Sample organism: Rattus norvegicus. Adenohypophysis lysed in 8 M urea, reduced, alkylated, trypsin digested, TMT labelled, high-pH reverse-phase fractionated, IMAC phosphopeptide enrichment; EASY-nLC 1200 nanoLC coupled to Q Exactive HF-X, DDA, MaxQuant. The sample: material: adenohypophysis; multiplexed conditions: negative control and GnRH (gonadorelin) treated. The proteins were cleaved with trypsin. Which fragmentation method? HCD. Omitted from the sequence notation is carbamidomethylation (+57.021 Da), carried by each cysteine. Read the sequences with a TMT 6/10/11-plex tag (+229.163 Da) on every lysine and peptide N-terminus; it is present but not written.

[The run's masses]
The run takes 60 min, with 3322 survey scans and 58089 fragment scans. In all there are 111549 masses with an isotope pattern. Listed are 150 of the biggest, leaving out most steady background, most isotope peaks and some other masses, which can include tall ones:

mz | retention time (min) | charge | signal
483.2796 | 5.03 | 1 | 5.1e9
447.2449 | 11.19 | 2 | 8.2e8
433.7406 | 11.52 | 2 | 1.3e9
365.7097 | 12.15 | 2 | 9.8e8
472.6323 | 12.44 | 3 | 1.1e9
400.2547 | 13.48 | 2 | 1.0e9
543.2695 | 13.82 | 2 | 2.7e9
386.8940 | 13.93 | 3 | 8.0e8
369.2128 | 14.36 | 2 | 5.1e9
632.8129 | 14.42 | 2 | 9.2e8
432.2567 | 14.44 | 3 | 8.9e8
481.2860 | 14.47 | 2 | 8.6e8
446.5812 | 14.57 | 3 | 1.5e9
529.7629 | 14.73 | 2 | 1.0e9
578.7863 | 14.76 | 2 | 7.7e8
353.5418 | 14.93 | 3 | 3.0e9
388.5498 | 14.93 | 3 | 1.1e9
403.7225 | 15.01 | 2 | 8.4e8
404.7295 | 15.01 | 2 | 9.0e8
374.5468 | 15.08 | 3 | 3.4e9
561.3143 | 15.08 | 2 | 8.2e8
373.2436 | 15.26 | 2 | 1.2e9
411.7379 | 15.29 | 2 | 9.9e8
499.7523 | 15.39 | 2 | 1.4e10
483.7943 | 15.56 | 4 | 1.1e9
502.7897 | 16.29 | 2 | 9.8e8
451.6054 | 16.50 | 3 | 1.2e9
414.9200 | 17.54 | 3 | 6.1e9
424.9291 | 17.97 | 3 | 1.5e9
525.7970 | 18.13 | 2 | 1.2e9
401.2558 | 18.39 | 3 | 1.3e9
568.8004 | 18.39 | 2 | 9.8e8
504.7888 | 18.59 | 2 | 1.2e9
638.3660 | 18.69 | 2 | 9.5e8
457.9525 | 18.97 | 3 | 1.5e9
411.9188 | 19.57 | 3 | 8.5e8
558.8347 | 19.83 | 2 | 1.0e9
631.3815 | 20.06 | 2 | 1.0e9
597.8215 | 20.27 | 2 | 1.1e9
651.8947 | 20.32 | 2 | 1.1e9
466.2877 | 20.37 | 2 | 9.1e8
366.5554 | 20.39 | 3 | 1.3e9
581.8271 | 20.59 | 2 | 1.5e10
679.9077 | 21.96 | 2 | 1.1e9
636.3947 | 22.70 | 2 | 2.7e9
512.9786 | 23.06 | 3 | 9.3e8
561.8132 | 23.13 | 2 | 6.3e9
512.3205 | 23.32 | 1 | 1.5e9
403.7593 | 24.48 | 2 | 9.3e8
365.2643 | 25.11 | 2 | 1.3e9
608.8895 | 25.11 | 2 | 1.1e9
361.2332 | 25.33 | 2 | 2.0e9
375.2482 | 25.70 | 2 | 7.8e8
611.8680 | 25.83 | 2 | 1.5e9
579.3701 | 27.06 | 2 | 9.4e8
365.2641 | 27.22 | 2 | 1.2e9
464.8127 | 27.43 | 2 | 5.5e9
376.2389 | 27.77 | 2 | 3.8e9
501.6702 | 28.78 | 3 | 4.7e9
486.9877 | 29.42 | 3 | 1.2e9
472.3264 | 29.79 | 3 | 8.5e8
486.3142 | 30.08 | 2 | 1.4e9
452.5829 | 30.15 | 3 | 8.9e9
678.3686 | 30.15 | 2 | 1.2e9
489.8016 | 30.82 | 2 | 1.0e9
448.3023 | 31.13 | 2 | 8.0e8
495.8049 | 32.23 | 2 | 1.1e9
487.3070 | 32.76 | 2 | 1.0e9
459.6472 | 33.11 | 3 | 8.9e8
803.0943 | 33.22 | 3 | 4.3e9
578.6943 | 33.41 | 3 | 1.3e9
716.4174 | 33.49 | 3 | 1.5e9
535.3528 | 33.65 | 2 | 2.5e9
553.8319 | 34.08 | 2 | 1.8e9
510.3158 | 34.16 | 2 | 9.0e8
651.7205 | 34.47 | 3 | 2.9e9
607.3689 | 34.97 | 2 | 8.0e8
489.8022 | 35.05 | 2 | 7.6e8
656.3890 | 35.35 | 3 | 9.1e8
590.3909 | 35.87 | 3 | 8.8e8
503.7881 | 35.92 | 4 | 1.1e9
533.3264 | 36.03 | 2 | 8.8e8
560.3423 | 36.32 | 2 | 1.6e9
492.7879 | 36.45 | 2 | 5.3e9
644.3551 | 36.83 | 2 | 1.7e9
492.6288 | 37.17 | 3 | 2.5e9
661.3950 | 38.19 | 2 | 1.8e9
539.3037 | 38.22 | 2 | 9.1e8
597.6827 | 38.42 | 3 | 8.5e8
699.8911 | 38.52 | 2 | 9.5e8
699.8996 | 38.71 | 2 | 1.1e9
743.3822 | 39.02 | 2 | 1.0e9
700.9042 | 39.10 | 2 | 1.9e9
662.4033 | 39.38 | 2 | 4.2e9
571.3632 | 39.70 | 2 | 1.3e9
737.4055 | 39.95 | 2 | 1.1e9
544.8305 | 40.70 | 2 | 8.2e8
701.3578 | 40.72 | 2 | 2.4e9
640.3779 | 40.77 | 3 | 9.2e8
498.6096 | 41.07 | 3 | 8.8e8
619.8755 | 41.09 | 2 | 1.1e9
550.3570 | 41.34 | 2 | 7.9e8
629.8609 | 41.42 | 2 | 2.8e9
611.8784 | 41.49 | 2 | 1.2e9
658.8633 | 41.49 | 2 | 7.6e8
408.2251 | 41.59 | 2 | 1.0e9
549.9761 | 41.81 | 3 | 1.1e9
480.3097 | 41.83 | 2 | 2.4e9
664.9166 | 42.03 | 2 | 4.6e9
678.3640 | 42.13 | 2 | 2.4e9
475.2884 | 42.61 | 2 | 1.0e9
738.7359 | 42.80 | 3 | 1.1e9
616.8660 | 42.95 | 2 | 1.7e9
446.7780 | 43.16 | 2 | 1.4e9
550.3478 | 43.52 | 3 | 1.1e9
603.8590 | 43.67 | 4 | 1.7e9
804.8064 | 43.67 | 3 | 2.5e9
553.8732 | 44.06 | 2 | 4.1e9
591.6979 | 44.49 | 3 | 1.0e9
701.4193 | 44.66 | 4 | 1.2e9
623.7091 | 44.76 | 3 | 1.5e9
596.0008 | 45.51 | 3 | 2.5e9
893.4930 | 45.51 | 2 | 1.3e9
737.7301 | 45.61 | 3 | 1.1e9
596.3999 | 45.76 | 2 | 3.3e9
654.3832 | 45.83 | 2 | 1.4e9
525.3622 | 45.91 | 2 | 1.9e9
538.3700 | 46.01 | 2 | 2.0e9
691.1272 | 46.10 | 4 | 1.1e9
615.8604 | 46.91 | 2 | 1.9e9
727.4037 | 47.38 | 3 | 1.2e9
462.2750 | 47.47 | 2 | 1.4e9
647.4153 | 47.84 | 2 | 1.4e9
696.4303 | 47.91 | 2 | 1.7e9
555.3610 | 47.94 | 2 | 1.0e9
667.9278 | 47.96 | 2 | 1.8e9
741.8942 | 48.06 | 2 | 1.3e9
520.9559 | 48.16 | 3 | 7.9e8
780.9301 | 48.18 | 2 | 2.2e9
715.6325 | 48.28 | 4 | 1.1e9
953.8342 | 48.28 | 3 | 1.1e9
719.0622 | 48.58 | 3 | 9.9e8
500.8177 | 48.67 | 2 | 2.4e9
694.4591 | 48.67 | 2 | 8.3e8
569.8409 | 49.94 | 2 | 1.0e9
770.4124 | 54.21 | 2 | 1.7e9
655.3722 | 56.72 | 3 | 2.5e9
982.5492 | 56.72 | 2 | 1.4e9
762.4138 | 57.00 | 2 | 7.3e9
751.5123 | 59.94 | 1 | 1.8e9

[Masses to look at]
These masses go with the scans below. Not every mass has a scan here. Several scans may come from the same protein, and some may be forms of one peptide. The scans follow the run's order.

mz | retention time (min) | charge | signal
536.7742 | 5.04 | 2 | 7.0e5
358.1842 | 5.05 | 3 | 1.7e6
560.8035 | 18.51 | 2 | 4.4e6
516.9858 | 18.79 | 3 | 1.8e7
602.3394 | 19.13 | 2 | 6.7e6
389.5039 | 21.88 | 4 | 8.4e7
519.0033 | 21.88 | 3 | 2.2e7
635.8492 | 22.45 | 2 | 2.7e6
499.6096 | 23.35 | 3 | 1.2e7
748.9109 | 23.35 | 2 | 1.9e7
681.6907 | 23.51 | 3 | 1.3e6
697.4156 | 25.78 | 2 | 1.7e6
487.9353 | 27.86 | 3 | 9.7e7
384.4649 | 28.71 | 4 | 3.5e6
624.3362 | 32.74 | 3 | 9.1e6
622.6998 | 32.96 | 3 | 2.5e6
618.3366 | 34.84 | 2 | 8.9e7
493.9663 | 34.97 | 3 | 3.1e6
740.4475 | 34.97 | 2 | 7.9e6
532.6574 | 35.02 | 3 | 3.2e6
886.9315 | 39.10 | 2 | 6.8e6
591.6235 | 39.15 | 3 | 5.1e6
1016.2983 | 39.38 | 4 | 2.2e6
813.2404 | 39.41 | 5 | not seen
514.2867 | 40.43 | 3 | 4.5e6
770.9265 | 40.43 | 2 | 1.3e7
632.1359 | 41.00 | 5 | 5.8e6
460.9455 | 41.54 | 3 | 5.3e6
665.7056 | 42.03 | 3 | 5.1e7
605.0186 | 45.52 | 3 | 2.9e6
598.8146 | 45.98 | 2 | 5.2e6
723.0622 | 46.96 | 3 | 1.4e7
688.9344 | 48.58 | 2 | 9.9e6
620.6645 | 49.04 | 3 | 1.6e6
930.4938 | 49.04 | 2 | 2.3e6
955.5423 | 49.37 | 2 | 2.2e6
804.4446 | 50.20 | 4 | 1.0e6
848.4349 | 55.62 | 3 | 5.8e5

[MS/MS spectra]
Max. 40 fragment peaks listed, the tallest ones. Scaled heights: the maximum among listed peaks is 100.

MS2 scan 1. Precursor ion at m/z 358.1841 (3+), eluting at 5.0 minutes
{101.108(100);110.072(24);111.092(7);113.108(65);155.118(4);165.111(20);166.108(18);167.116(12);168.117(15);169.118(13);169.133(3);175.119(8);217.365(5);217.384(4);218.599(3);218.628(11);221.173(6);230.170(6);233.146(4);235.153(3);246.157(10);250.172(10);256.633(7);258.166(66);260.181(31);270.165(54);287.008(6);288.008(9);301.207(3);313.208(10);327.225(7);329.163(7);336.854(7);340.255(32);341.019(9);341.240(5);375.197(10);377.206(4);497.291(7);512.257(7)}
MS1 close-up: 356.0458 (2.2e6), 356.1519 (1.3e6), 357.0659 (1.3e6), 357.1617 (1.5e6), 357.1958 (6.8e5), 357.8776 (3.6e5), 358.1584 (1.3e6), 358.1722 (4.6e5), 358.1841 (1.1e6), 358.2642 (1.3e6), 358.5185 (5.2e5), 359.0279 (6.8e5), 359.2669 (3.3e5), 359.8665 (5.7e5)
Peak assignments: 175.119 y1 +R; 246.157 y2 +A; 375.197 y3 +E; 512.257 y4 +H; 256.633 y4^2+; 377.206 b1 +M[+15.9949]; 497.291 b3-CH4SO; 336.854 prec-CH4SO^3+; 110.072 imm H; 230.170 cleaved tag
Candidates, best first:
- M[+15.9949]PSHEAR (strong)
From: Isoform 2 of Mitogen-activated protein kinase 14 (Mapk14, P70618-2) (or a close relative)

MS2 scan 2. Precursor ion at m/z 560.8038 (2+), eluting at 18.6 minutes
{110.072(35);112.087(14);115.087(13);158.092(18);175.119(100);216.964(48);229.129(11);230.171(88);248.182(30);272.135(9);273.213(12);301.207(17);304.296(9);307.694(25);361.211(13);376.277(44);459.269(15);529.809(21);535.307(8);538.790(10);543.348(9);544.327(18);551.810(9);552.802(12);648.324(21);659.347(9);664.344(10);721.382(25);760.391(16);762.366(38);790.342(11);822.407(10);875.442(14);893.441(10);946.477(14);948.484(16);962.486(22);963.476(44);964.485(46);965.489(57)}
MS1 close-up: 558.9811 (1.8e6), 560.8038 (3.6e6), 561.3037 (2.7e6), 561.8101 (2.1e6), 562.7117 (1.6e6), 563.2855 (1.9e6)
Peak assignments: 175.119 y1 +R; 659.347 y6; 760.391 y7 +T; 361.211 b1 +M; 648.324 b4 +TGE; 762.366 b5 +N; 875.442 b6 +I; 946.477 b7 +A; 158.092 y1-NH3; 229.129 y2-NH3; 112.087 imm R-NH3; 230.171 cleaved tag
Candidates, best first:
- MTGENIAR (very strong)
From: NIPA-like domain containing 3 (Nipal3, A0A8I6GMM8)

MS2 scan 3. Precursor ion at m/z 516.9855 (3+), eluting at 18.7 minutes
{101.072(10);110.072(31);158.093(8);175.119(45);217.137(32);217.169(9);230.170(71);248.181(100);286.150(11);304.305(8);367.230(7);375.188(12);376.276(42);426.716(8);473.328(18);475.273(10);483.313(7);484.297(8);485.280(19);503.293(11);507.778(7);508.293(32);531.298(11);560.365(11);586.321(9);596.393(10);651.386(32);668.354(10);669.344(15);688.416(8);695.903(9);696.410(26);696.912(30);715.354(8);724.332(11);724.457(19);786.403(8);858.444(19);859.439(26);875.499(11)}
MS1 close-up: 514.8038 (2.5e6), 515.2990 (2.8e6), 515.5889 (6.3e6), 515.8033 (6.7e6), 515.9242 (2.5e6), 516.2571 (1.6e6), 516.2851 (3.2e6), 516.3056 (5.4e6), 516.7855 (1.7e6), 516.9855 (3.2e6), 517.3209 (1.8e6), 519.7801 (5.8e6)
Peak assignments: 376.276 y1 +K; 473.328 y2 +P; 560.365 y3 +S; 688.416 y4 +Q; 483.313 b3 +GPV; 596.393 b4 +L; 724.457 b5 +Q; 101.072 imm Q; 110.072 imm H; 230.170 cleaved tag
Candidates, best first:
- GPVLQHQSPK (strong)
From: Thyroid hormone receptor alpha (Thra, P63059)

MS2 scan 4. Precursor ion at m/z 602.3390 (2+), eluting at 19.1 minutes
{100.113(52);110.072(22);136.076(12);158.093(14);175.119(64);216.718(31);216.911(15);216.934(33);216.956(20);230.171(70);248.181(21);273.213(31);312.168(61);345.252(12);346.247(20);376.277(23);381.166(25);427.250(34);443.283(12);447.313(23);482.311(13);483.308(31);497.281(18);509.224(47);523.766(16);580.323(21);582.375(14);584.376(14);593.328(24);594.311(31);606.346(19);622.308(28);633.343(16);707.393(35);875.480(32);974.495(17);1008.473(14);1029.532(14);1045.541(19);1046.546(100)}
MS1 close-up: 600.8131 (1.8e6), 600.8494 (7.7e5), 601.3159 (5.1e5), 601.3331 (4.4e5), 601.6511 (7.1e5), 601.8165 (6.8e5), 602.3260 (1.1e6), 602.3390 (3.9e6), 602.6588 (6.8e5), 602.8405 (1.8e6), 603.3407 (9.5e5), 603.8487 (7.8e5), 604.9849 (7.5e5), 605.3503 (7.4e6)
Peak assignments: 175.119 y1 +R; 497.281 y5; 443.283 b3 +GGV; 606.346 b4 +Y; 707.393 b5 +T; 875.480 b7 +PA; 158.093 y1-NH3; 312.168 y3-NH3; 580.323 y6-H2O; 593.328 prec-H2O^2+; 136.076 imm Y; 230.171 cleaved tag
Candidates, best first:
- GGVYTPAPGR (very strong)
From: a variant or close relative of RT1 class I histocompatibility antigen, AA alpha chain (P16391)

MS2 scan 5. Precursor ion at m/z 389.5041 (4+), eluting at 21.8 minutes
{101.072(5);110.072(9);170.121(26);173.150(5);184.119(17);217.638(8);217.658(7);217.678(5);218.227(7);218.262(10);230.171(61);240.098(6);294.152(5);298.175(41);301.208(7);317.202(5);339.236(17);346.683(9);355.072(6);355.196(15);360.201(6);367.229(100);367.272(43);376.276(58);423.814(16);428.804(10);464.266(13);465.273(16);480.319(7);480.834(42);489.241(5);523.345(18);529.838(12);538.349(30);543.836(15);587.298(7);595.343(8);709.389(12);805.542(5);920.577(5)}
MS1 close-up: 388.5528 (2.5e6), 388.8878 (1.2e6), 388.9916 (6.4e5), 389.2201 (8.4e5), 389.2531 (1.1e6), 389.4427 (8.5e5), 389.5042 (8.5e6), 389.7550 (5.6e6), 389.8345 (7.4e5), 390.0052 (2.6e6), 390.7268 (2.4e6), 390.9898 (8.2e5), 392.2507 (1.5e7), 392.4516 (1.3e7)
Peak assignments: 376.276 y1 +K; 367.272 y2^2+ +K; 423.814 y3^2+ +L; 538.349 y5^2+ +ND; 367.229 b1 +H; 184.119 b1^2+; 480.319 b2 +L; 709.389 b4 +ND; 355.196 b4^2+; 529.838 y5-NH3^2+; 346.683 b4-NH3^2+; 339.236 a1; 110.072 imm H; 230.171 cleaved tag
Candidates, best first:
- HLNDLKK (strong)
From: Myomegalin (Pde4dip, Q9WUJ3)

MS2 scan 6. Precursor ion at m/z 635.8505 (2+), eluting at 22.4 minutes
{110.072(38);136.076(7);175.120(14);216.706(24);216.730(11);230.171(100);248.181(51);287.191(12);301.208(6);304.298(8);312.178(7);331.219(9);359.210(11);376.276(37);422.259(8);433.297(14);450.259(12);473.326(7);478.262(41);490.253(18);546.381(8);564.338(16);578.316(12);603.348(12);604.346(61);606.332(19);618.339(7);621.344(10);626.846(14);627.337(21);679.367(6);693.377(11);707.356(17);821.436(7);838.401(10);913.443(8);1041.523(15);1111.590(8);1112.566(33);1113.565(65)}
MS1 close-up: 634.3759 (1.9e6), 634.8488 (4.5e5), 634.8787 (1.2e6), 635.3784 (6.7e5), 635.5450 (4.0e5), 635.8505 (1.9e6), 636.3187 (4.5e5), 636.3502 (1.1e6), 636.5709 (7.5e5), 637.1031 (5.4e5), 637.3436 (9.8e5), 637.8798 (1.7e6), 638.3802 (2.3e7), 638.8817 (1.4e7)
Peak assignments: 376.276 y1 +K; 433.297 y2 +G; 564.338 y3 +M; 693.377 y4 +E; 821.436 y5 +Q; 287.191 b1 +G; 450.259 b2 +Y; 578.316 b3 +Q; 707.356 b4 +E; 838.401 b5 +M; 422.259 a2; 626.846 prec-H2O^2+; 627.337 prec-NH3^2+; 136.076 imm Y; 230.171 cleaved tag
Candidates, best first:
- GYQEMGK (very strong)
From: Solute carrier family 4 member 1 adaptor protein (Slc4a1ap, A0A8I6A1K0)

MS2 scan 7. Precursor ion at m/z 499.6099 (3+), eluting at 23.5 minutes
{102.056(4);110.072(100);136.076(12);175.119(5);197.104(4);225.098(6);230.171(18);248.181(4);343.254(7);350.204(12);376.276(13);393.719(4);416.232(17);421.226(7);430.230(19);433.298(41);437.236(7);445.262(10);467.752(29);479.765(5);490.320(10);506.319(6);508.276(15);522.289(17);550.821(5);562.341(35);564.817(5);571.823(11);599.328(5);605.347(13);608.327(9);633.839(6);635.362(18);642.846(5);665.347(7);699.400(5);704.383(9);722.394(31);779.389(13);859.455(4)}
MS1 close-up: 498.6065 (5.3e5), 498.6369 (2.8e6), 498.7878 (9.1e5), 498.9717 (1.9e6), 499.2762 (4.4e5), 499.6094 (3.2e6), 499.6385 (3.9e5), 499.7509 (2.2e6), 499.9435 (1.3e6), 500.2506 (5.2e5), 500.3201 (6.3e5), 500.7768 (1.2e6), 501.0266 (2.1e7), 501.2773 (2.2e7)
Peak assignments: 376.276 y1 +K; 490.320 y2 +N; 605.347 y3 +D; 445.262 b3 +GSA; 608.327 b4 +Y; 665.347 b5 +G; 779.389 b6 +N; 136.076 imm Y; 230.171 cleaved tag
Candidates, best first:
- GSAYGNIDNK (very strong)
From: 1-acyl-sn-glycerol-3-phosphate acyltransferase delta (Agpat4, Q924S1)

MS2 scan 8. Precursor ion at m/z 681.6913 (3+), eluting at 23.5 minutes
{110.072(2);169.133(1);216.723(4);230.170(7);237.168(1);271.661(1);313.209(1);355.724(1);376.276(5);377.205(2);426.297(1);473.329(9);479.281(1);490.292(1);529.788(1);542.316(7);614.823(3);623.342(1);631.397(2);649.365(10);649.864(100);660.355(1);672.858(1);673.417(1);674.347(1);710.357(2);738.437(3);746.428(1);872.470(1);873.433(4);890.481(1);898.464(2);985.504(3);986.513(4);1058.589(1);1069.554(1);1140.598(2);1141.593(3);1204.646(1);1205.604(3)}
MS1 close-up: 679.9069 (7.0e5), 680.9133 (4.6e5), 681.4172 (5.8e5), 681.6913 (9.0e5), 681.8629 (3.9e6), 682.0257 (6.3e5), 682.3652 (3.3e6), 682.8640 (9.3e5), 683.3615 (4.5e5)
Peak assignments: 376.276 y1 +K; 473.329 y2 +P; 237.168 y2^2+; 631.397 y4 +GT; 746.428 y5 +D; 890.481 y7 +GS; 529.788 y9^2+ +PA; 542.316 b3 +SPQ; 738.437 b5 +PV; 898.464 b6 +C; 985.504 b7 +S; 872.470 y7-H2O; 230.170 cleaved tag; 986.513 b7 iso1
Candidates, best first:
- SPQPVCSPAGSDGTPK (very strong)
From: Nipped-B protein (Nipbl, A0A0G2K0J4)

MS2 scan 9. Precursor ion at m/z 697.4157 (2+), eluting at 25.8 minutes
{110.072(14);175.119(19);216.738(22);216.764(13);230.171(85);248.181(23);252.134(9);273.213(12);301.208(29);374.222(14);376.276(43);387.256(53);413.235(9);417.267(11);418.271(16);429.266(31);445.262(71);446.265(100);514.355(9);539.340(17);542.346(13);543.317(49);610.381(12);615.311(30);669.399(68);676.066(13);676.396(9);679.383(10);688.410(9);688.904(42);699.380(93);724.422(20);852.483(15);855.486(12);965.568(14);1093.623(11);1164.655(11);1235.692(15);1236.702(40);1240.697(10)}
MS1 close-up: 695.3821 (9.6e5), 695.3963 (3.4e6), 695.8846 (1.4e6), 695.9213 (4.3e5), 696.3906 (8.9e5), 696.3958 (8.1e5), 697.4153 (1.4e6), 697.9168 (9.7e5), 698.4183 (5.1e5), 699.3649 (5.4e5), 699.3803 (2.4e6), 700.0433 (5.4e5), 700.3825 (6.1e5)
Peak assignments: 376.276 y1 +K; 539.340 y2 +Y; 610.381 y3 +A; 724.422 y4 +N; 852.483 y5 +Q; 965.568 y6 +L; 1093.623 y7 +Q; 301.208 b1 +A; 429.266 b2 +Q; 542.346 b3 +L; 855.486 b6 +QNA; 273.213 a1; 514.355 a3; 688.410 prec-H2O^2+; 688.904 prec-NH3^2+; 230.171 cleaved tag
Candidates, best first:
- AQLQNAYK (very strong)
From: Myomegalin (Pde4dip, Q9WUJ3)

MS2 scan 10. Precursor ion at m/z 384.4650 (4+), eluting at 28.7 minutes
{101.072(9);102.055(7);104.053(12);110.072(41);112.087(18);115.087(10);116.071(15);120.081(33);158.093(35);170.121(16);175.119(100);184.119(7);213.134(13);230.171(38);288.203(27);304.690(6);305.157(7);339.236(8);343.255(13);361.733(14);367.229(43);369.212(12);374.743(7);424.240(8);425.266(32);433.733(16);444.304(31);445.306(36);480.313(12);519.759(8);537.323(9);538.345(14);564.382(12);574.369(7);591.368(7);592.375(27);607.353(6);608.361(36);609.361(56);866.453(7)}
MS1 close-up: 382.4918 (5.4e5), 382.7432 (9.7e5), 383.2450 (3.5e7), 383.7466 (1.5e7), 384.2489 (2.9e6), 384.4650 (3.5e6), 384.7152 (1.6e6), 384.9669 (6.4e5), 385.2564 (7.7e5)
Peak assignments: 175.119 y1 +R; 288.203 y2 +L; 425.266 y3 +H; 213.134 y3^2+; 538.345 y4 +L; 367.229 b1 +H; 184.119 b1^2+; 480.313 b2 +L; 304.690 b3^2+ +Q; 369.212 b4^2+ +E; 866.453 b5 +E; 433.733 b5^2+; 158.093 y1-NH3; 519.759 y8-NH3^2+; 339.236 a1; 101.072 imm Q; 102.055 imm E; 104.053 imm M; 110.072 imm H; 112.087 imm R-NH3; 230.171 cleaved tag
Candidates, best first:
- HLQEEMLHLR (very strong)
From: Myomegalin (Pde4dip, Q9WUJ3)

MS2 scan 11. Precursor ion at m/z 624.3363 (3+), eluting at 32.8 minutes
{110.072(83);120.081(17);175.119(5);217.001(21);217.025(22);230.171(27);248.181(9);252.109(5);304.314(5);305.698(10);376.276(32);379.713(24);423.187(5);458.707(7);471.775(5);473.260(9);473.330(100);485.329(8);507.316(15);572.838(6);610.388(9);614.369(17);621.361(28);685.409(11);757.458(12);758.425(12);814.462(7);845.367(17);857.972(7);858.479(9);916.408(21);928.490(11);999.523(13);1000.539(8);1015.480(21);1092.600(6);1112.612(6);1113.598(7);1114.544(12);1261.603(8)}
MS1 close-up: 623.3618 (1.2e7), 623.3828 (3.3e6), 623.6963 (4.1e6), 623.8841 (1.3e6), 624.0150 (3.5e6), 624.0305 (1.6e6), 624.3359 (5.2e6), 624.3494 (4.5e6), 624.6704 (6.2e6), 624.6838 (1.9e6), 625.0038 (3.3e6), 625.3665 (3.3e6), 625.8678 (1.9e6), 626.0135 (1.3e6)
Peak assignments: 376.276 y1 +K; 473.330 y2 +P; 610.388 y3 +H; 305.698 y3^2+; 757.458 y4 +F; 473.260 b2 +EN; 845.367 b5 +PCD; 916.408 b6 +A; 1015.480 b7 +V; 1114.544 b8 +V; 1261.603 b9 +F; 110.072 imm H; 120.081 imm F; 230.171 cleaved tag
Candidates, best first:
- ENPCDAVVFHPK (very strong)
From: Porphobilinogen deaminase (Hmbs, P19356)

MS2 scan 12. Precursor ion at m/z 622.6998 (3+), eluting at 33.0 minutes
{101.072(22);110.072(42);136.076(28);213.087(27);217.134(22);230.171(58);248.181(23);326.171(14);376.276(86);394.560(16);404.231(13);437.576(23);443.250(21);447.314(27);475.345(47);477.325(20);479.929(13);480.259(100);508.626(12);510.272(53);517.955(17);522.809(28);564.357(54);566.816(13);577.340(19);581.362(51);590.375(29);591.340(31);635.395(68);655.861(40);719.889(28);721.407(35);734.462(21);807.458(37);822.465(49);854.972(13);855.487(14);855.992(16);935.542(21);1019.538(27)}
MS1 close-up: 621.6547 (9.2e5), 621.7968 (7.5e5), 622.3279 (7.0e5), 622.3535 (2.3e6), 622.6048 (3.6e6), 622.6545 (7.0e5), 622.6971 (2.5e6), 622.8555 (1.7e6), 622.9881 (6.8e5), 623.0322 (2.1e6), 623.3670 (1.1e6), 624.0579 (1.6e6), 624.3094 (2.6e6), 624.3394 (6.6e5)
Peak assignments: 376.276 y1 +K; 477.325 y2 +T; 564.357 y3 +S; 635.395 y4 +A; 734.462 y5 +V; 581.362 b3 +HLT; 807.458 b5 +PE; 404.231 b5^2+; 1019.538 b7 +PD; 510.272 b7^2+; 566.816 b8^2+ +I; 326.171 internal-PDI; 110.072 imm H; 230.171 cleaved tag
Candidates, best first:
- HLTPEPDIVASTK (very strong)
From: WD repeat-containing protein 44 (Wdr44, Q9R037)

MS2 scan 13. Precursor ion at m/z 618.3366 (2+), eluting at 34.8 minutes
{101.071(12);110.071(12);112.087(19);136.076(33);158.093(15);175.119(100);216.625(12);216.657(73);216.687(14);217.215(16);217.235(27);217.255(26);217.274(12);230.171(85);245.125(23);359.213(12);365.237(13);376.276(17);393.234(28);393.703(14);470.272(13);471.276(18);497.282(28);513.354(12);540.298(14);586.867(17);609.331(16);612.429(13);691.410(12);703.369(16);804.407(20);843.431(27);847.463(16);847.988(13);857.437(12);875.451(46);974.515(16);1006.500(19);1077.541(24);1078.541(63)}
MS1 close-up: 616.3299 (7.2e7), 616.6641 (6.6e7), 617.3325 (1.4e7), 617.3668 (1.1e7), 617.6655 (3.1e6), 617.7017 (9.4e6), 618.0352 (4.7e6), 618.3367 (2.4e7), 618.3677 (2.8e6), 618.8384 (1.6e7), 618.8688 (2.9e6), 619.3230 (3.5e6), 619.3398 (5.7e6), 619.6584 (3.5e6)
Peak assignments: 175.119 y1 +R; 843.431 y7; 393.234 b1 +Y; 540.298 b2 +F; 703.369 b3 +Y; 804.407 b4 +T; 875.451 b5 +A; 974.515 b6 +V; 158.093 y1-NH3; 245.125 y2-NH3; 857.437 b5-H2O; 365.237 a1; 609.331 prec-H2O^2+; 112.087 imm R-NH3; 136.076 imm Y; 230.171 cleaved tag
Candidates, best first:
- YFYTAVSR (very strong)
From: RT1 class I histocompatibility antigen, AA alpha chain (P16391)

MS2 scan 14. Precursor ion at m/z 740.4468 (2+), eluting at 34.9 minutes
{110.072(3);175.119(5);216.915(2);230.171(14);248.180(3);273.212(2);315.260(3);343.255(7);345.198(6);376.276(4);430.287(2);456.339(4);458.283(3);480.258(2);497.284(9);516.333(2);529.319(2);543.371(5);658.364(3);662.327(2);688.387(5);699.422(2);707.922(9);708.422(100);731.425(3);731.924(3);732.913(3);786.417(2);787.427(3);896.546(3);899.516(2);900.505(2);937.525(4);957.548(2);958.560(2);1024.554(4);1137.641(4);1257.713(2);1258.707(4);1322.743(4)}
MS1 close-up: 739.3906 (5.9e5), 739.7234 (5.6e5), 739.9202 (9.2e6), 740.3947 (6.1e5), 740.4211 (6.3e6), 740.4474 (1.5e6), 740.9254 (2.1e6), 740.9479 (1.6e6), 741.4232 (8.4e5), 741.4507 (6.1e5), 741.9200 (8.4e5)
Peak assignments: 175.119 y1 +R; 937.525 y8; 1024.554 y9 +S; 1137.641 y10 +L; 343.255 b1 +L; 456.339 b2 +L; 543.371 b3 +S; 896.546 b6 +PQQ; 315.260 a1; 230.171 cleaved tag
Candidates, best first:
- LLSPQQPALQR (very strong)
From: Myocyte-specific enhancer factor 2D (Mef2d, O89038)

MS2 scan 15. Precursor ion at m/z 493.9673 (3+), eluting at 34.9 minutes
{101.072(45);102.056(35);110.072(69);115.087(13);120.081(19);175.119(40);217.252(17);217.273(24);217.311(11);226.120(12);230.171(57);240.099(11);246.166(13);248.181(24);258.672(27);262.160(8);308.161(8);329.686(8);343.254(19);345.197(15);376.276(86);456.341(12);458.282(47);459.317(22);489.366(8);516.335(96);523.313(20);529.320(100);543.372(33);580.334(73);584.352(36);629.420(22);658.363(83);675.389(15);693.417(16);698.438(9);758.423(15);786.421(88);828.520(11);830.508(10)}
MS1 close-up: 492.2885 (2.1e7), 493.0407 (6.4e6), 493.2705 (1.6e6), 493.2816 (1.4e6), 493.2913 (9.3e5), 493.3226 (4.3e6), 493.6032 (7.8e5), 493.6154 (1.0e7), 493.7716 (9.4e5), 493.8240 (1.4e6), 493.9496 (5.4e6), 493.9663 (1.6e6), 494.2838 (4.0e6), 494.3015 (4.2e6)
Same neutral mass as scan 14, at another charge and at about the same time. Shared peaks include that scan's b1, b2, b3 and y1.
Peak assignments: 175.119 y1 +R; 584.352 y5; 343.254 b1 +L; 456.341 b2 +L; 543.372 b3 +S; 101.072 imm Q; 230.171 cleaved tag
Candidates, best first:
- LLSPQQPALQR (strong)
From: Myocyte-specific enhancer factor 2D (Mef2d, O89038)
Probably co-isolated: DIAEQLGM[+15.9949]K [z=3] - 376.276 y1; 458.282 b2; 523.313 y2; 529.320 b3; 580.334 y3; 658.363 b4; 693.417 y4; 786.421 b5

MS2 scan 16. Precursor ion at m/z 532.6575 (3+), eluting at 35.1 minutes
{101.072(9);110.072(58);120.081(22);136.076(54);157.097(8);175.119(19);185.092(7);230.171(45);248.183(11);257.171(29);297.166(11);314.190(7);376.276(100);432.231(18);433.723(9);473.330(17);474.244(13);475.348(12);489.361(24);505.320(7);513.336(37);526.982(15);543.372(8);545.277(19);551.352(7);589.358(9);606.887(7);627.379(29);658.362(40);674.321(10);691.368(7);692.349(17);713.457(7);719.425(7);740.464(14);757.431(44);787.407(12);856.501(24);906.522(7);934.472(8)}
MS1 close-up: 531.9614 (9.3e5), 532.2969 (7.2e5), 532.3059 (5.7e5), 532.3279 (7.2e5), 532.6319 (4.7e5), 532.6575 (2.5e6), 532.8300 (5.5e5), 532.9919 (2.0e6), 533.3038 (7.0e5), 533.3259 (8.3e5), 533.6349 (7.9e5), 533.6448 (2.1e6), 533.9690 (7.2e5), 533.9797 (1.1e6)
Peak assignments: 376.276 y1 +K; 513.336 y2 +H; 257.171 y2^2+; 627.379 y3 +N; 314.190 y3^2+; 740.464 y4 +L; 474.244 b2 +EN[+0.9840]; 545.277 b3 +A; 658.362 b4 +I; 757.431 b5 +V; 856.501 b6 +V; 526.982 prec-NH3^3+; 110.072 imm H; 230.171 cleaved tag
Candidates, best first:
- EN[+0.9840]AIVVLNHK (very strong)
From: 1-acyl-sn-glycerol-3-phosphate acyltransferase delta (Agpat4, Q924S1)

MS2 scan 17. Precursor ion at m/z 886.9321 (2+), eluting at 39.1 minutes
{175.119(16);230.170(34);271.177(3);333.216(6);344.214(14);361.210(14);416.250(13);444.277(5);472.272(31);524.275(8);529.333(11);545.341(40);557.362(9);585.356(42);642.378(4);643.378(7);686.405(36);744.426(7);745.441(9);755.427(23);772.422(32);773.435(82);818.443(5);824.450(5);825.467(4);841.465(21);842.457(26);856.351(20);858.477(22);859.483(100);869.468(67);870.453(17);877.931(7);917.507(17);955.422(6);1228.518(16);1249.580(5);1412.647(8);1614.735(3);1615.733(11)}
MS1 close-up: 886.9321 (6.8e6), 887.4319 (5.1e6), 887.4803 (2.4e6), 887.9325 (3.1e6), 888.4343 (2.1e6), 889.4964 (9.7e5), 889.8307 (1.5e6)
Peak assignments: 175.119 y1 +R; 545.341 y5; 818.443 y8 +GTD; 917.507 y9 +V; 1249.580 y12 +GCD; 1412.647 y13 +Y; 361.210 b1 +M; 524.275 b2 +Y; 856.351 b5 +GCD; 955.422 b6 +V; 1228.518 b9 +GTD; 271.177 y2-NH3; 333.216 a1; 877.931 prec-H2O^2+; 230.170 cleaved tag
Candidates, best first:
- MYGCDVGTDGSLLR (strong)
From: a variant or close relative of RT1 class I histocompatibility antigen, AA alpha chain (P16391)

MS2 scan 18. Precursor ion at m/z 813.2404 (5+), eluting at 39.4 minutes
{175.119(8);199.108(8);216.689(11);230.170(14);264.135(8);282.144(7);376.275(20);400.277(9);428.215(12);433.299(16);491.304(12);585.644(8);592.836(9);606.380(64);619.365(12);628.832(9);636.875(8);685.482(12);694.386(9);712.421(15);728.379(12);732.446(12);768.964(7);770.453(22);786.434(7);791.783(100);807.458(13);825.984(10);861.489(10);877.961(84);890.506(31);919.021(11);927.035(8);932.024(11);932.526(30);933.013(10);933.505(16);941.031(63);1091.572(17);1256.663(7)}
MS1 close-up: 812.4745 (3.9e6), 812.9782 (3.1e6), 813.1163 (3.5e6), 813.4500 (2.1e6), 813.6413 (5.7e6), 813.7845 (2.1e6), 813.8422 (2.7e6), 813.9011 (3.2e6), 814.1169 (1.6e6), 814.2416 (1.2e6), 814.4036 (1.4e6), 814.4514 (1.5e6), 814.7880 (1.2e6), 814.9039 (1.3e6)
Peak assignments: 376.275 y1 +K; 491.304 y2 +D; 619.365 y3 +Q; 732.446 y4 +L; 861.489 y5 +E; 932.526 y6 +A; 877.961 y14^2+; 585.644 y14^3+; 1091.572 y18^2+; 400.277 b2 +GL; 606.380 b7^2+; 712.421 b9^2+ +PD; 768.964 b10^2+ +L; 825.984 b11^2+ +N; 890.506 b12^2+ +E; 941.031 b13^2+ +T; 932.024 b13-H2O^2+; 199.108 internal-PT; 428.215 internal-PTTQ; 230.170 cleaved tag
Candidates, best first:
- GLPTQQKPDLNETPTTQPSVSDSHLAELQDK (strong)
From: Myomegalin (Pde4dip, Q9WUJ3)

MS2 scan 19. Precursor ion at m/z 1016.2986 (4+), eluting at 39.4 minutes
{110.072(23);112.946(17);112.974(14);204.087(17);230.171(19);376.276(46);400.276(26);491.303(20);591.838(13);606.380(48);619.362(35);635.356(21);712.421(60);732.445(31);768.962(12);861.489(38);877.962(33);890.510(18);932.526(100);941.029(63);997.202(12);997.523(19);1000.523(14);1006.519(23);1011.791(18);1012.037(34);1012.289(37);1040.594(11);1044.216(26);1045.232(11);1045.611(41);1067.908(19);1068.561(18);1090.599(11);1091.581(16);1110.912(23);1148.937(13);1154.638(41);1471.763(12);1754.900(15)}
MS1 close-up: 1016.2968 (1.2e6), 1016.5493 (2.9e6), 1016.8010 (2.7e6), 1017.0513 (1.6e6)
Same neutral mass as scan 18, at another charge and at about the same time. Recurring here: scan 18's b13^2+, y1, y2, y3, y4, y5, y6 and y14^2+.
Peak assignments: 376.276 y1 +K; 491.303 y2 +D; 619.362 y3 +Q; 732.445 y4 +L; 861.489 y5 +E; 932.526 y6 +A; 1045.611 y7 +L; 591.838 y8^2+ +H; 635.356 y9^2+ +S; 1471.763 y11 +SD; 1754.900 y14 +PSV; 877.962 y14^2+; 400.276 b2 +GL; 606.380 b7^2+; 712.421 b9^2+ +PD; 768.962 b10^2+ +L; 890.510 b12^2+ +NE; 941.029 b13^2+ +T; 1090.599 b16^2+ +PTT; 1154.638 b17^2+ +Q; 1006.519 b24^3+; 1044.216 b25^3+ +L; 1067.908 b26^3+ +A; 1110.912 b27^3+ +E; 1011.791 prec-H2O^4+; 1012.037 prec-NH3^4+; 110.072 imm H; 230.171 cleaved tag; 1012.289 prec-NH3^4+ iso1
Candidates, best first:
- GLPTQQKPDLNETPTTQPSVSDSHLAELQDK (very strong)
From: Myomegalin (Pde4dip, Q9WUJ3)

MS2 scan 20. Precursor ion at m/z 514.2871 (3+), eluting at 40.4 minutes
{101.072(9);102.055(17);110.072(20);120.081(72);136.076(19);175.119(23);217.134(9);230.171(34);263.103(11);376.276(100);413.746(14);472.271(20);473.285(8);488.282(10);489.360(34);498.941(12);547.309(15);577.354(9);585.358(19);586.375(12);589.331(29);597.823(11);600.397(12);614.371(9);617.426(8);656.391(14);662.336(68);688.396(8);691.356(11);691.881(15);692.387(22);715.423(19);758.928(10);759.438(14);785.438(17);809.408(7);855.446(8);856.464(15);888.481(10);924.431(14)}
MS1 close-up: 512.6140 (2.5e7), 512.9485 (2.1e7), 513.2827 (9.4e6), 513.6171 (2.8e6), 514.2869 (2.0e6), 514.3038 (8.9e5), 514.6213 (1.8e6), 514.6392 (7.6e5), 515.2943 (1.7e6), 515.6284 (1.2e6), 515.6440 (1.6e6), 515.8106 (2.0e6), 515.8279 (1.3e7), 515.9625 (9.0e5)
Peak assignments: 376.276 y1 +K; 489.360 y2 +I; 617.426 y3 +Q; 547.309 b3 +GPY; 662.336 b4 +D; 809.408 b5 +F; 924.431 b6 +D; 600.397 y3-NH3; 715.423 y4-NH3; 263.103 internal-DF; 101.072 imm Q; 120.081 imm F; 136.076 imm Y; 230.171 cleaved tag
Candidates, best first:
- GPYDFDQIK (very strong)
From: WD repeat-containing protein 44 (Wdr44, Q9R037)

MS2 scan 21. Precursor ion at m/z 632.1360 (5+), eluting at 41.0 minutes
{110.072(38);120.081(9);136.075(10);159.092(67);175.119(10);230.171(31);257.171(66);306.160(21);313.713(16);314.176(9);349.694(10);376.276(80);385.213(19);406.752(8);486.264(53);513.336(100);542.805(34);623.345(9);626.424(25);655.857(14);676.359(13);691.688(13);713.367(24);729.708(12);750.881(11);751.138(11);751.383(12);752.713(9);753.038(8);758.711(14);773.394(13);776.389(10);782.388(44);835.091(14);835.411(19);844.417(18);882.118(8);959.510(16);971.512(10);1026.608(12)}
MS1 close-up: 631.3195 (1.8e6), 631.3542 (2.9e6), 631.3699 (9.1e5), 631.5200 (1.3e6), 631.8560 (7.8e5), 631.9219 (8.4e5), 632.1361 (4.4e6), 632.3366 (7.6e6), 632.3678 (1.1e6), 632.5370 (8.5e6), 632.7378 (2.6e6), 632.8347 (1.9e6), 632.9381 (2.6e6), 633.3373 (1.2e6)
Peak assignments: 376.276 y1 +K; 513.336 y2 +H; 257.171 y2^2+; 626.424 y3 +L; 313.713 y3^2+; 406.752 y4^2+ +W; 691.688 y13^3+; 971.512 b6; 486.264 b6^2+; 542.805 b7^2+ +I; 655.857 b9^2+ +PE; 713.367 b10^2+ +D; 676.359 b13^3+ +EDK; 758.711 b15^3+ +CS; 782.388 b16^3+ +A; 844.417 b17^3+ +W; 882.118 b18^3+ +L; 110.072 imm H; 159.092 imm W; 230.171 cleaved tag
Candidates, best first:
- RIPMEDIPEDEDKCSAWLHK (very strong)
From: 1-acyl-sn-glycerol-3-phosphate acyltransferase delta (Agpat4, Q924S1)

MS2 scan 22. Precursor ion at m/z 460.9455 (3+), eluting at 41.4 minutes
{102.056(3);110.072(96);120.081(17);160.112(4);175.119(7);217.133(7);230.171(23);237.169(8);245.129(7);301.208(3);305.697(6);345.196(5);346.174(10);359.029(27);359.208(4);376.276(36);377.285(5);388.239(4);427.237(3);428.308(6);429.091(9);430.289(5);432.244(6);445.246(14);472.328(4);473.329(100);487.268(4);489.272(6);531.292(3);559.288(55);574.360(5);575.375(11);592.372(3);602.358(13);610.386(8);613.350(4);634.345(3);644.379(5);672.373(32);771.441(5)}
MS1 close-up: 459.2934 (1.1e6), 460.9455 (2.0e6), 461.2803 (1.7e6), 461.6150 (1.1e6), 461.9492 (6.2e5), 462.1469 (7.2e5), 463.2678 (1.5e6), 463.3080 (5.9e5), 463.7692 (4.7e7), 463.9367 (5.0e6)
Peak assignments: 376.276 y1 +K; 473.329 y2 +P; 237.169 y2^2+; 610.386 y3 +H; 305.697 y3^2+; 388.239 b2 +TG; 771.441 b5 +VHF; 110.072 imm H; 120.081 imm F; 230.171 cleaved tag
Candidates, best first:
- TGVHFHPK (strong)
From: Nipped-B protein (Nipbl, A0A0G2K0J4)

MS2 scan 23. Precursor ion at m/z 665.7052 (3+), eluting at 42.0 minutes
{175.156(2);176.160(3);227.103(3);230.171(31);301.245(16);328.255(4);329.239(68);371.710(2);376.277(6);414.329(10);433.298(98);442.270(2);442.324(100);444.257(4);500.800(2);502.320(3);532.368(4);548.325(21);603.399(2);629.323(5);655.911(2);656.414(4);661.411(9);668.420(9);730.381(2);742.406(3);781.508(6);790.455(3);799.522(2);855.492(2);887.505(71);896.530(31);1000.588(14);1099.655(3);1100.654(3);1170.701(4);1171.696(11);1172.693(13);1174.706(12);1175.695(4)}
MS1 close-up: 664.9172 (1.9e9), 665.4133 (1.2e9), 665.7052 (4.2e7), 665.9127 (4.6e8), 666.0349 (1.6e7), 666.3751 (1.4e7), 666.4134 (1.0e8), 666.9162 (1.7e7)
Peak assignments: -
Candidates, best first: unassigned

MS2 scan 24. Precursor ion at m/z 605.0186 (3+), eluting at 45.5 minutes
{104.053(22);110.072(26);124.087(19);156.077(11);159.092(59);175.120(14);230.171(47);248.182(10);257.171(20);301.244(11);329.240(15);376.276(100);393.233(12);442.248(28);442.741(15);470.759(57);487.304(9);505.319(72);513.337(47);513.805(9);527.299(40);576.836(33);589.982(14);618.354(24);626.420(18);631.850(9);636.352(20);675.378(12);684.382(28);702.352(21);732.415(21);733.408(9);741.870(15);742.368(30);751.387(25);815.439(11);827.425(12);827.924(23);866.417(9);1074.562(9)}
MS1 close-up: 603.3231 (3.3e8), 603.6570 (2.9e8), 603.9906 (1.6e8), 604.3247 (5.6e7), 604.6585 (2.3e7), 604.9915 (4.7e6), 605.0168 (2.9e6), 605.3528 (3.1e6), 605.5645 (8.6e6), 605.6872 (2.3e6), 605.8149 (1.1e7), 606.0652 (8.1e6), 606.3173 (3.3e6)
Peak assignments: 376.276 y1 +K; 513.337 y2 +H; 257.171 y2^2+; 626.420 y3 +L; 702.352 b4; 815.439 b5 +L; 1074.562 b8 +SAT; 110.072 imm H; 230.171 cleaved tag
Candidates, best first:
- EVEDLSATLLHK (strong)
From: Myomegalin (Pde4dip, Q9WUJ3)

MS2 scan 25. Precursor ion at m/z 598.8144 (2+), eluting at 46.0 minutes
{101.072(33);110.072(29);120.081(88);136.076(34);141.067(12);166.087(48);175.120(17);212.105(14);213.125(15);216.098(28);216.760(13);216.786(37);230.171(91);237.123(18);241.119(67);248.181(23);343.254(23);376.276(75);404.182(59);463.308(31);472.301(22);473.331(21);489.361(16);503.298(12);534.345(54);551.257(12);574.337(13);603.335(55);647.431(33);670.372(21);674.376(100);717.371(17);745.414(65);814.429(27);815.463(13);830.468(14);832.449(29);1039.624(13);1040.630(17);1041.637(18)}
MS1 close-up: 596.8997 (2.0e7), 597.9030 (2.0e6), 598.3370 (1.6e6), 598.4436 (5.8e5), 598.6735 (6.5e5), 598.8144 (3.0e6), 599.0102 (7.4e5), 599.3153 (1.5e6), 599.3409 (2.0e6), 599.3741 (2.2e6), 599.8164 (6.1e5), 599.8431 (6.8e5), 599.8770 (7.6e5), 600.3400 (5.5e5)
Peak assignments: 166.087 y1 +F; 237.123 y2 +A; 472.301 b2 +EL; 603.335 b3 +M; 674.376 b4 +A; 745.414 b5 +A; 832.449 b6 +S; 814.429 b6-H2O; 101.072 imm Q; 120.081 imm F; 230.171 cleaved tag
Candidates, best first:
- ELMAASQAF (very strong)
From: Myomegalin (Pde4dip, Q9WUJ3)

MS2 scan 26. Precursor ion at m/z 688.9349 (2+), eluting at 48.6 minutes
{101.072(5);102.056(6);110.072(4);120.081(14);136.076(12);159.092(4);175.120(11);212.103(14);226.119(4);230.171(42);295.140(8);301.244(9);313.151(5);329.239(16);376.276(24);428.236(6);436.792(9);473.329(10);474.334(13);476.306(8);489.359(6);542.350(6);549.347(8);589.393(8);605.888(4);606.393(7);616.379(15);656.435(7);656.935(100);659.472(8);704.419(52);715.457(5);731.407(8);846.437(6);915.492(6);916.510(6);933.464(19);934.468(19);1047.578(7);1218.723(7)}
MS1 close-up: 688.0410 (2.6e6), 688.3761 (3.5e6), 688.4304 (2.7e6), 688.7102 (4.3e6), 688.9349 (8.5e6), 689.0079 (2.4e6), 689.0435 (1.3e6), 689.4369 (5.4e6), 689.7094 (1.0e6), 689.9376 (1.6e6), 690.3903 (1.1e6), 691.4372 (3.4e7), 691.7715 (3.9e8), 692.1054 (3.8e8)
Peak assignments: 376.276 y1 +K; 489.359 y2 +L; 659.472 y4 +GL; 428.236 b2-CH4SO; 656.935 prec-CH4SO^2+; 230.171 cleaved tag
Candidates, best first:
- M[+15.9949]DLIGLLK (strong)
- M[+15.9949]EVLGLLK (very weak)
Another sequence also explains some of the peaks.
From: 1-acyl-sn-glycerol-3-phosphate acyltransferase delta (Agpat4, Q924S1)
Probably co-isolated: VFLDPNTLSDDGTVALR [z=3] - 175.120 y1; 476.306 b2; 589.393 b3; 616.379 y6; 704.419 b4; 731.407 y7; 846.437 y8; 933.464 y9

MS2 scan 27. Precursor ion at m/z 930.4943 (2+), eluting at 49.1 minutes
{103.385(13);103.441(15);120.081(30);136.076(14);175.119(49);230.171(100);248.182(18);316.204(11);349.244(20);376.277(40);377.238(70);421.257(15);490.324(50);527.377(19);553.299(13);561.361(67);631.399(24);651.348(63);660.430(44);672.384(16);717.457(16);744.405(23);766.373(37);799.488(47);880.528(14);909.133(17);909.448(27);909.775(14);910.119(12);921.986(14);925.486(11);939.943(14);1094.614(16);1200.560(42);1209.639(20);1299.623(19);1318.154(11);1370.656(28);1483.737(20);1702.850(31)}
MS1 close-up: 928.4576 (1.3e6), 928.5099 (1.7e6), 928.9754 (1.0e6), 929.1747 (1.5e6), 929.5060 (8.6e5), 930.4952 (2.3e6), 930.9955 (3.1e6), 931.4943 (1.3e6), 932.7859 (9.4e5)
Peak assignments: 175.119 y1 +R; 421.257 y3 +FV; 651.348 y5 +TE; 766.373 y6 +D; 1200.560 y10; 1299.623 y11 +V; 1370.656 y12 +A; 1483.737 y13 +I; 377.238 b1 +F; 490.324 b2 +I; 561.361 b3 +A; 660.430 b4 +V; 717.457 b5 +G; 1094.614 b8 +YVD; 1209.639 b9 +D; 349.244 a1; 921.986 prec-NH3^2+; 120.081 imm F; 136.076 imm Y; 230.171 cleaved tag
Candidates, best first:
- FIAVGYVDDTEFVR (very strong)
From: RT1 class I histocompatibility antigen, AA alpha chain (P16391)

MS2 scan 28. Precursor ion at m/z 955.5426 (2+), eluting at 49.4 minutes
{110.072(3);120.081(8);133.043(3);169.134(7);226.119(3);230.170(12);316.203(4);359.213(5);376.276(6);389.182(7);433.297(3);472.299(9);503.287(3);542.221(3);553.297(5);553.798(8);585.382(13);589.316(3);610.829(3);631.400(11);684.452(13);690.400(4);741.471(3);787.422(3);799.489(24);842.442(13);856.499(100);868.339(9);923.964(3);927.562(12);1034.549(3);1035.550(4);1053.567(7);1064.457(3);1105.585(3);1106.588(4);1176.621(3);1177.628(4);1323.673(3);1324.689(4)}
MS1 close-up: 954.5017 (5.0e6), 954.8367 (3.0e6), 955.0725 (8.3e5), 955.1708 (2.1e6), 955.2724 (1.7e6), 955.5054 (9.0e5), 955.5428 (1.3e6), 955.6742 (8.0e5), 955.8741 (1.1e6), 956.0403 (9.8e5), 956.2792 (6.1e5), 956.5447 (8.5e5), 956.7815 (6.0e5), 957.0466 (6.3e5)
Peak assignments: 690.400 y6; 787.422 y7-H2O; 110.072 imm H; 120.081 imm F; 230.170 cleaved tag
Candidates, best first:
- HENVIGLLDVFTPAR (weak)
From: Isoform 2 of Mitogen-activated protein kinase 14 (Mapk14, P70618-2) (or a close relative), if the peptide is right

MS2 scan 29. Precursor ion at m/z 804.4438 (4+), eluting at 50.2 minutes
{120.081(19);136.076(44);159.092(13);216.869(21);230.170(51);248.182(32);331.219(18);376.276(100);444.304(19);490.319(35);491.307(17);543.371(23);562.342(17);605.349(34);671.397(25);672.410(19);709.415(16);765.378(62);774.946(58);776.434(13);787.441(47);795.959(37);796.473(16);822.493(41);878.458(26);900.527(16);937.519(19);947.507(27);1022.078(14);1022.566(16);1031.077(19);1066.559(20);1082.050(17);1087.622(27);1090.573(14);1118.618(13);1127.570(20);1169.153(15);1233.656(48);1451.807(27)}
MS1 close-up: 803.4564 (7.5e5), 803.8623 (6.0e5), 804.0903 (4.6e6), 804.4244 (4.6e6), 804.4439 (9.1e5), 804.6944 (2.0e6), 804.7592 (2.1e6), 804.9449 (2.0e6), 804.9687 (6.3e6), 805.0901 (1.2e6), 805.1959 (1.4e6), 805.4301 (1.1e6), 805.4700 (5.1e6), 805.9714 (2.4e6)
Peak assignments: 376.276 y1 +K; 490.319 y2 +N; 605.349 y3 +D; 765.378 y4 +C; 878.458 y5 +L; 671.397 b4; 947.507 b6 +FE; 774.946 b9^2+ +PFK; 1031.077 b14^2+; 1087.622 b15^2+ +L; 1169.153 b16^2+ +Y; 1022.078 b14-H2O^2+; 1022.566 b14-NH3^2+; 120.081 imm F; 136.076 imm Y; 230.170 cleaved tag
Candidates, best first:
- VNIDFEPFKPINTSLYLCDNK (very strong)
From: Eukaryotic peptide chain release factor subunit 1 (Etf1, Q5U2Q7)

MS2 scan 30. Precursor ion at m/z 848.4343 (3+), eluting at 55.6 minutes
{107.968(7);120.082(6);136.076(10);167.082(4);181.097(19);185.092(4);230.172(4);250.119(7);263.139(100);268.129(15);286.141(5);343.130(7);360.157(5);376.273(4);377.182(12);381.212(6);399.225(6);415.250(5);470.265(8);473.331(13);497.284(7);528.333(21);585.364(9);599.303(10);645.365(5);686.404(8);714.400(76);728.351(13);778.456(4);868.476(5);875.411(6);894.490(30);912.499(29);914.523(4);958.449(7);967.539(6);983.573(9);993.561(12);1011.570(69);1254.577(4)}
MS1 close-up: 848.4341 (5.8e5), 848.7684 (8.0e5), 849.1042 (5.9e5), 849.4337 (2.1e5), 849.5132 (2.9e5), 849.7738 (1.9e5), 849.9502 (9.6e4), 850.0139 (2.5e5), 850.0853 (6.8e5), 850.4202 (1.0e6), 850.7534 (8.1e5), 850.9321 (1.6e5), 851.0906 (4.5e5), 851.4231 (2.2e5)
Peak assignments: -
Candidates, best first: no confident match

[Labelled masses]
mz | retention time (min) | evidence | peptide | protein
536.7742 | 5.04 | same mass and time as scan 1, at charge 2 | M[+15.9949]PSHEAR | Mapk14 (or a close relative)
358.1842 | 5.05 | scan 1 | M[+15.9949]PSHEAR | Mapk14 (or a close relative)
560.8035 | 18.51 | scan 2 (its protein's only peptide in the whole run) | MTGENIAR | Nipal3 (rests on one peptide)
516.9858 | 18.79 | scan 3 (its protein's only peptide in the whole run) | GPVLQHQSPK | Thra (rests on one peptide)
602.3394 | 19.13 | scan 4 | GGVYTPAPGR | a variant or close relative of RT1 class I histocompatibility antigen, AA alpha chain (P16391)
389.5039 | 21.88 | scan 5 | HLNDLKK | Pde4dip
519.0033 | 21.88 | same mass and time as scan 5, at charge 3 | HLNDLKK | Pde4dip
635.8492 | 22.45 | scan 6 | GYQEMGK | Slc4a1ap
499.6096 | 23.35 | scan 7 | GSAYGNIDNK | Agpat4
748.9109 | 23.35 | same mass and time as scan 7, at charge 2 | GSAYGNIDNK | Agpat4
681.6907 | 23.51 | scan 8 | SPQPVCSPAGSDGTPK | Nipbl
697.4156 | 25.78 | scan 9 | AQLQNAYK | Pde4dip
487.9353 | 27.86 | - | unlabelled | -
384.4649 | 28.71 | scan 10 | HLQEEMLHLR | Pde4dip
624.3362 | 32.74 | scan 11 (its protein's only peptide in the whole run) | ENPCDAVVFHPK | Hmbs (rests on one peptide)
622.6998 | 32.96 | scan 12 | HLTPEPDIVASTK | Wdr44
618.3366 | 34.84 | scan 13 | YFYTAVSR | RT1 class I histocompatibility antigen, AA alpha chain (P16391)
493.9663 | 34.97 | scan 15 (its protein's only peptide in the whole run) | LLSPQQPALQR | Mef2d (rests on one peptide)
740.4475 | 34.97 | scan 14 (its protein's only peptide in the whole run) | LLSPQQPALQR | Mef2d (rests on one peptide)
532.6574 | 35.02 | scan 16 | EN[+0.9840]AIVVLNHK | Agpat4
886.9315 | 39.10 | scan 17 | MYGCDVGTDGSLLR | a variant or close relative of RT1 class I histocompatibility antigen, AA alpha chain (P16391)
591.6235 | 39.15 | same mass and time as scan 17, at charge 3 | MYGCDVGTDGSLLR | a variant or close relative of RT1 class I histocompatibility antigen, AA alpha chain (P16391)
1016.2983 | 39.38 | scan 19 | GLPTQQKPDLNETPTTQPSVSDSHLAELQDK | Pde4dip
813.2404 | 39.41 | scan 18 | GLPTQQKPDLNETPTTQPSVSDSHLAELQDK | Pde4dip
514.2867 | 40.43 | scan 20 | GPYDFDQIK | Wdr44
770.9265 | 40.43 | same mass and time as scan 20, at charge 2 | GPYDFDQIK | Wdr44
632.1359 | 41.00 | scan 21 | RIPMEDIPEDEDKCSAWLHK | Agpat4
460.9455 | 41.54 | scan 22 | TGVHFHPK | Nipbl
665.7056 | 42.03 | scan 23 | unlabelled | -
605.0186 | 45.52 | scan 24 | EVEDLSATLLHK | Pde4dip
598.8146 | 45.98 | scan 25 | ELMAASQAF | Pde4dip
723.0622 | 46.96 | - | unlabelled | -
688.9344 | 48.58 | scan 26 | M[+15.9949]DLIGLLK | Agpat4
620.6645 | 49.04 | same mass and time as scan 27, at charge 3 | FIAVGYVDDTEFVR | RT1 class I histocompatibility antigen, AA alpha chain (P16391)
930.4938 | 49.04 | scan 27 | FIAVGYVDDTEFVR | RT1 class I histocompatibility antigen, AA alpha chain (P16391)
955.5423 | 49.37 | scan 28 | HENVIGLLDVFTPAR (uncertain) | Mapk14 (or a close relative), if the peptide is right
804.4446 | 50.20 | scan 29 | VNIDFEPFKPINTSLYLCDNK | Etf1
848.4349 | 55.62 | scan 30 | unlabelled | -

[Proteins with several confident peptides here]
- Scans 4, 13, 17 and 27: 4 peptides of RT1 class I histocompatibility antigen, AA alpha chain (P16391) or of its close relatives.
- Scans 5, 9, 10, 18, 19, 24 and 25: 6 peptides of Myomegalin (Pde4dip, Q9WUJ3). These scans cover residues 11-17, 217-247, 593-604, 688-696, 1003-1012 and 1362-1369 of its 2324 residues.
- Scans 7, 16, 21 and 26: 4 peptides of 1-acyl-sn-glycerol-3-phosphate acyltransferase delta (Agpat4, Q924S1). These scans cover residues 1-8, 88-97, 257-276 and 364-373 of its 378 residues.
- Scans 8 and 22: 2 peptides of Nipped-B protein (Nipbl, A0A0G2K0J4). These scans cover residues 274-289 and 2578-2585 of its 2798 residues.
- Scans 12 and 20: 2 peptides of WD repeat-containing protein 44 (Wdr44, Q9R037). These scans cover residues 209-221 and 488-496 of its 908 residues.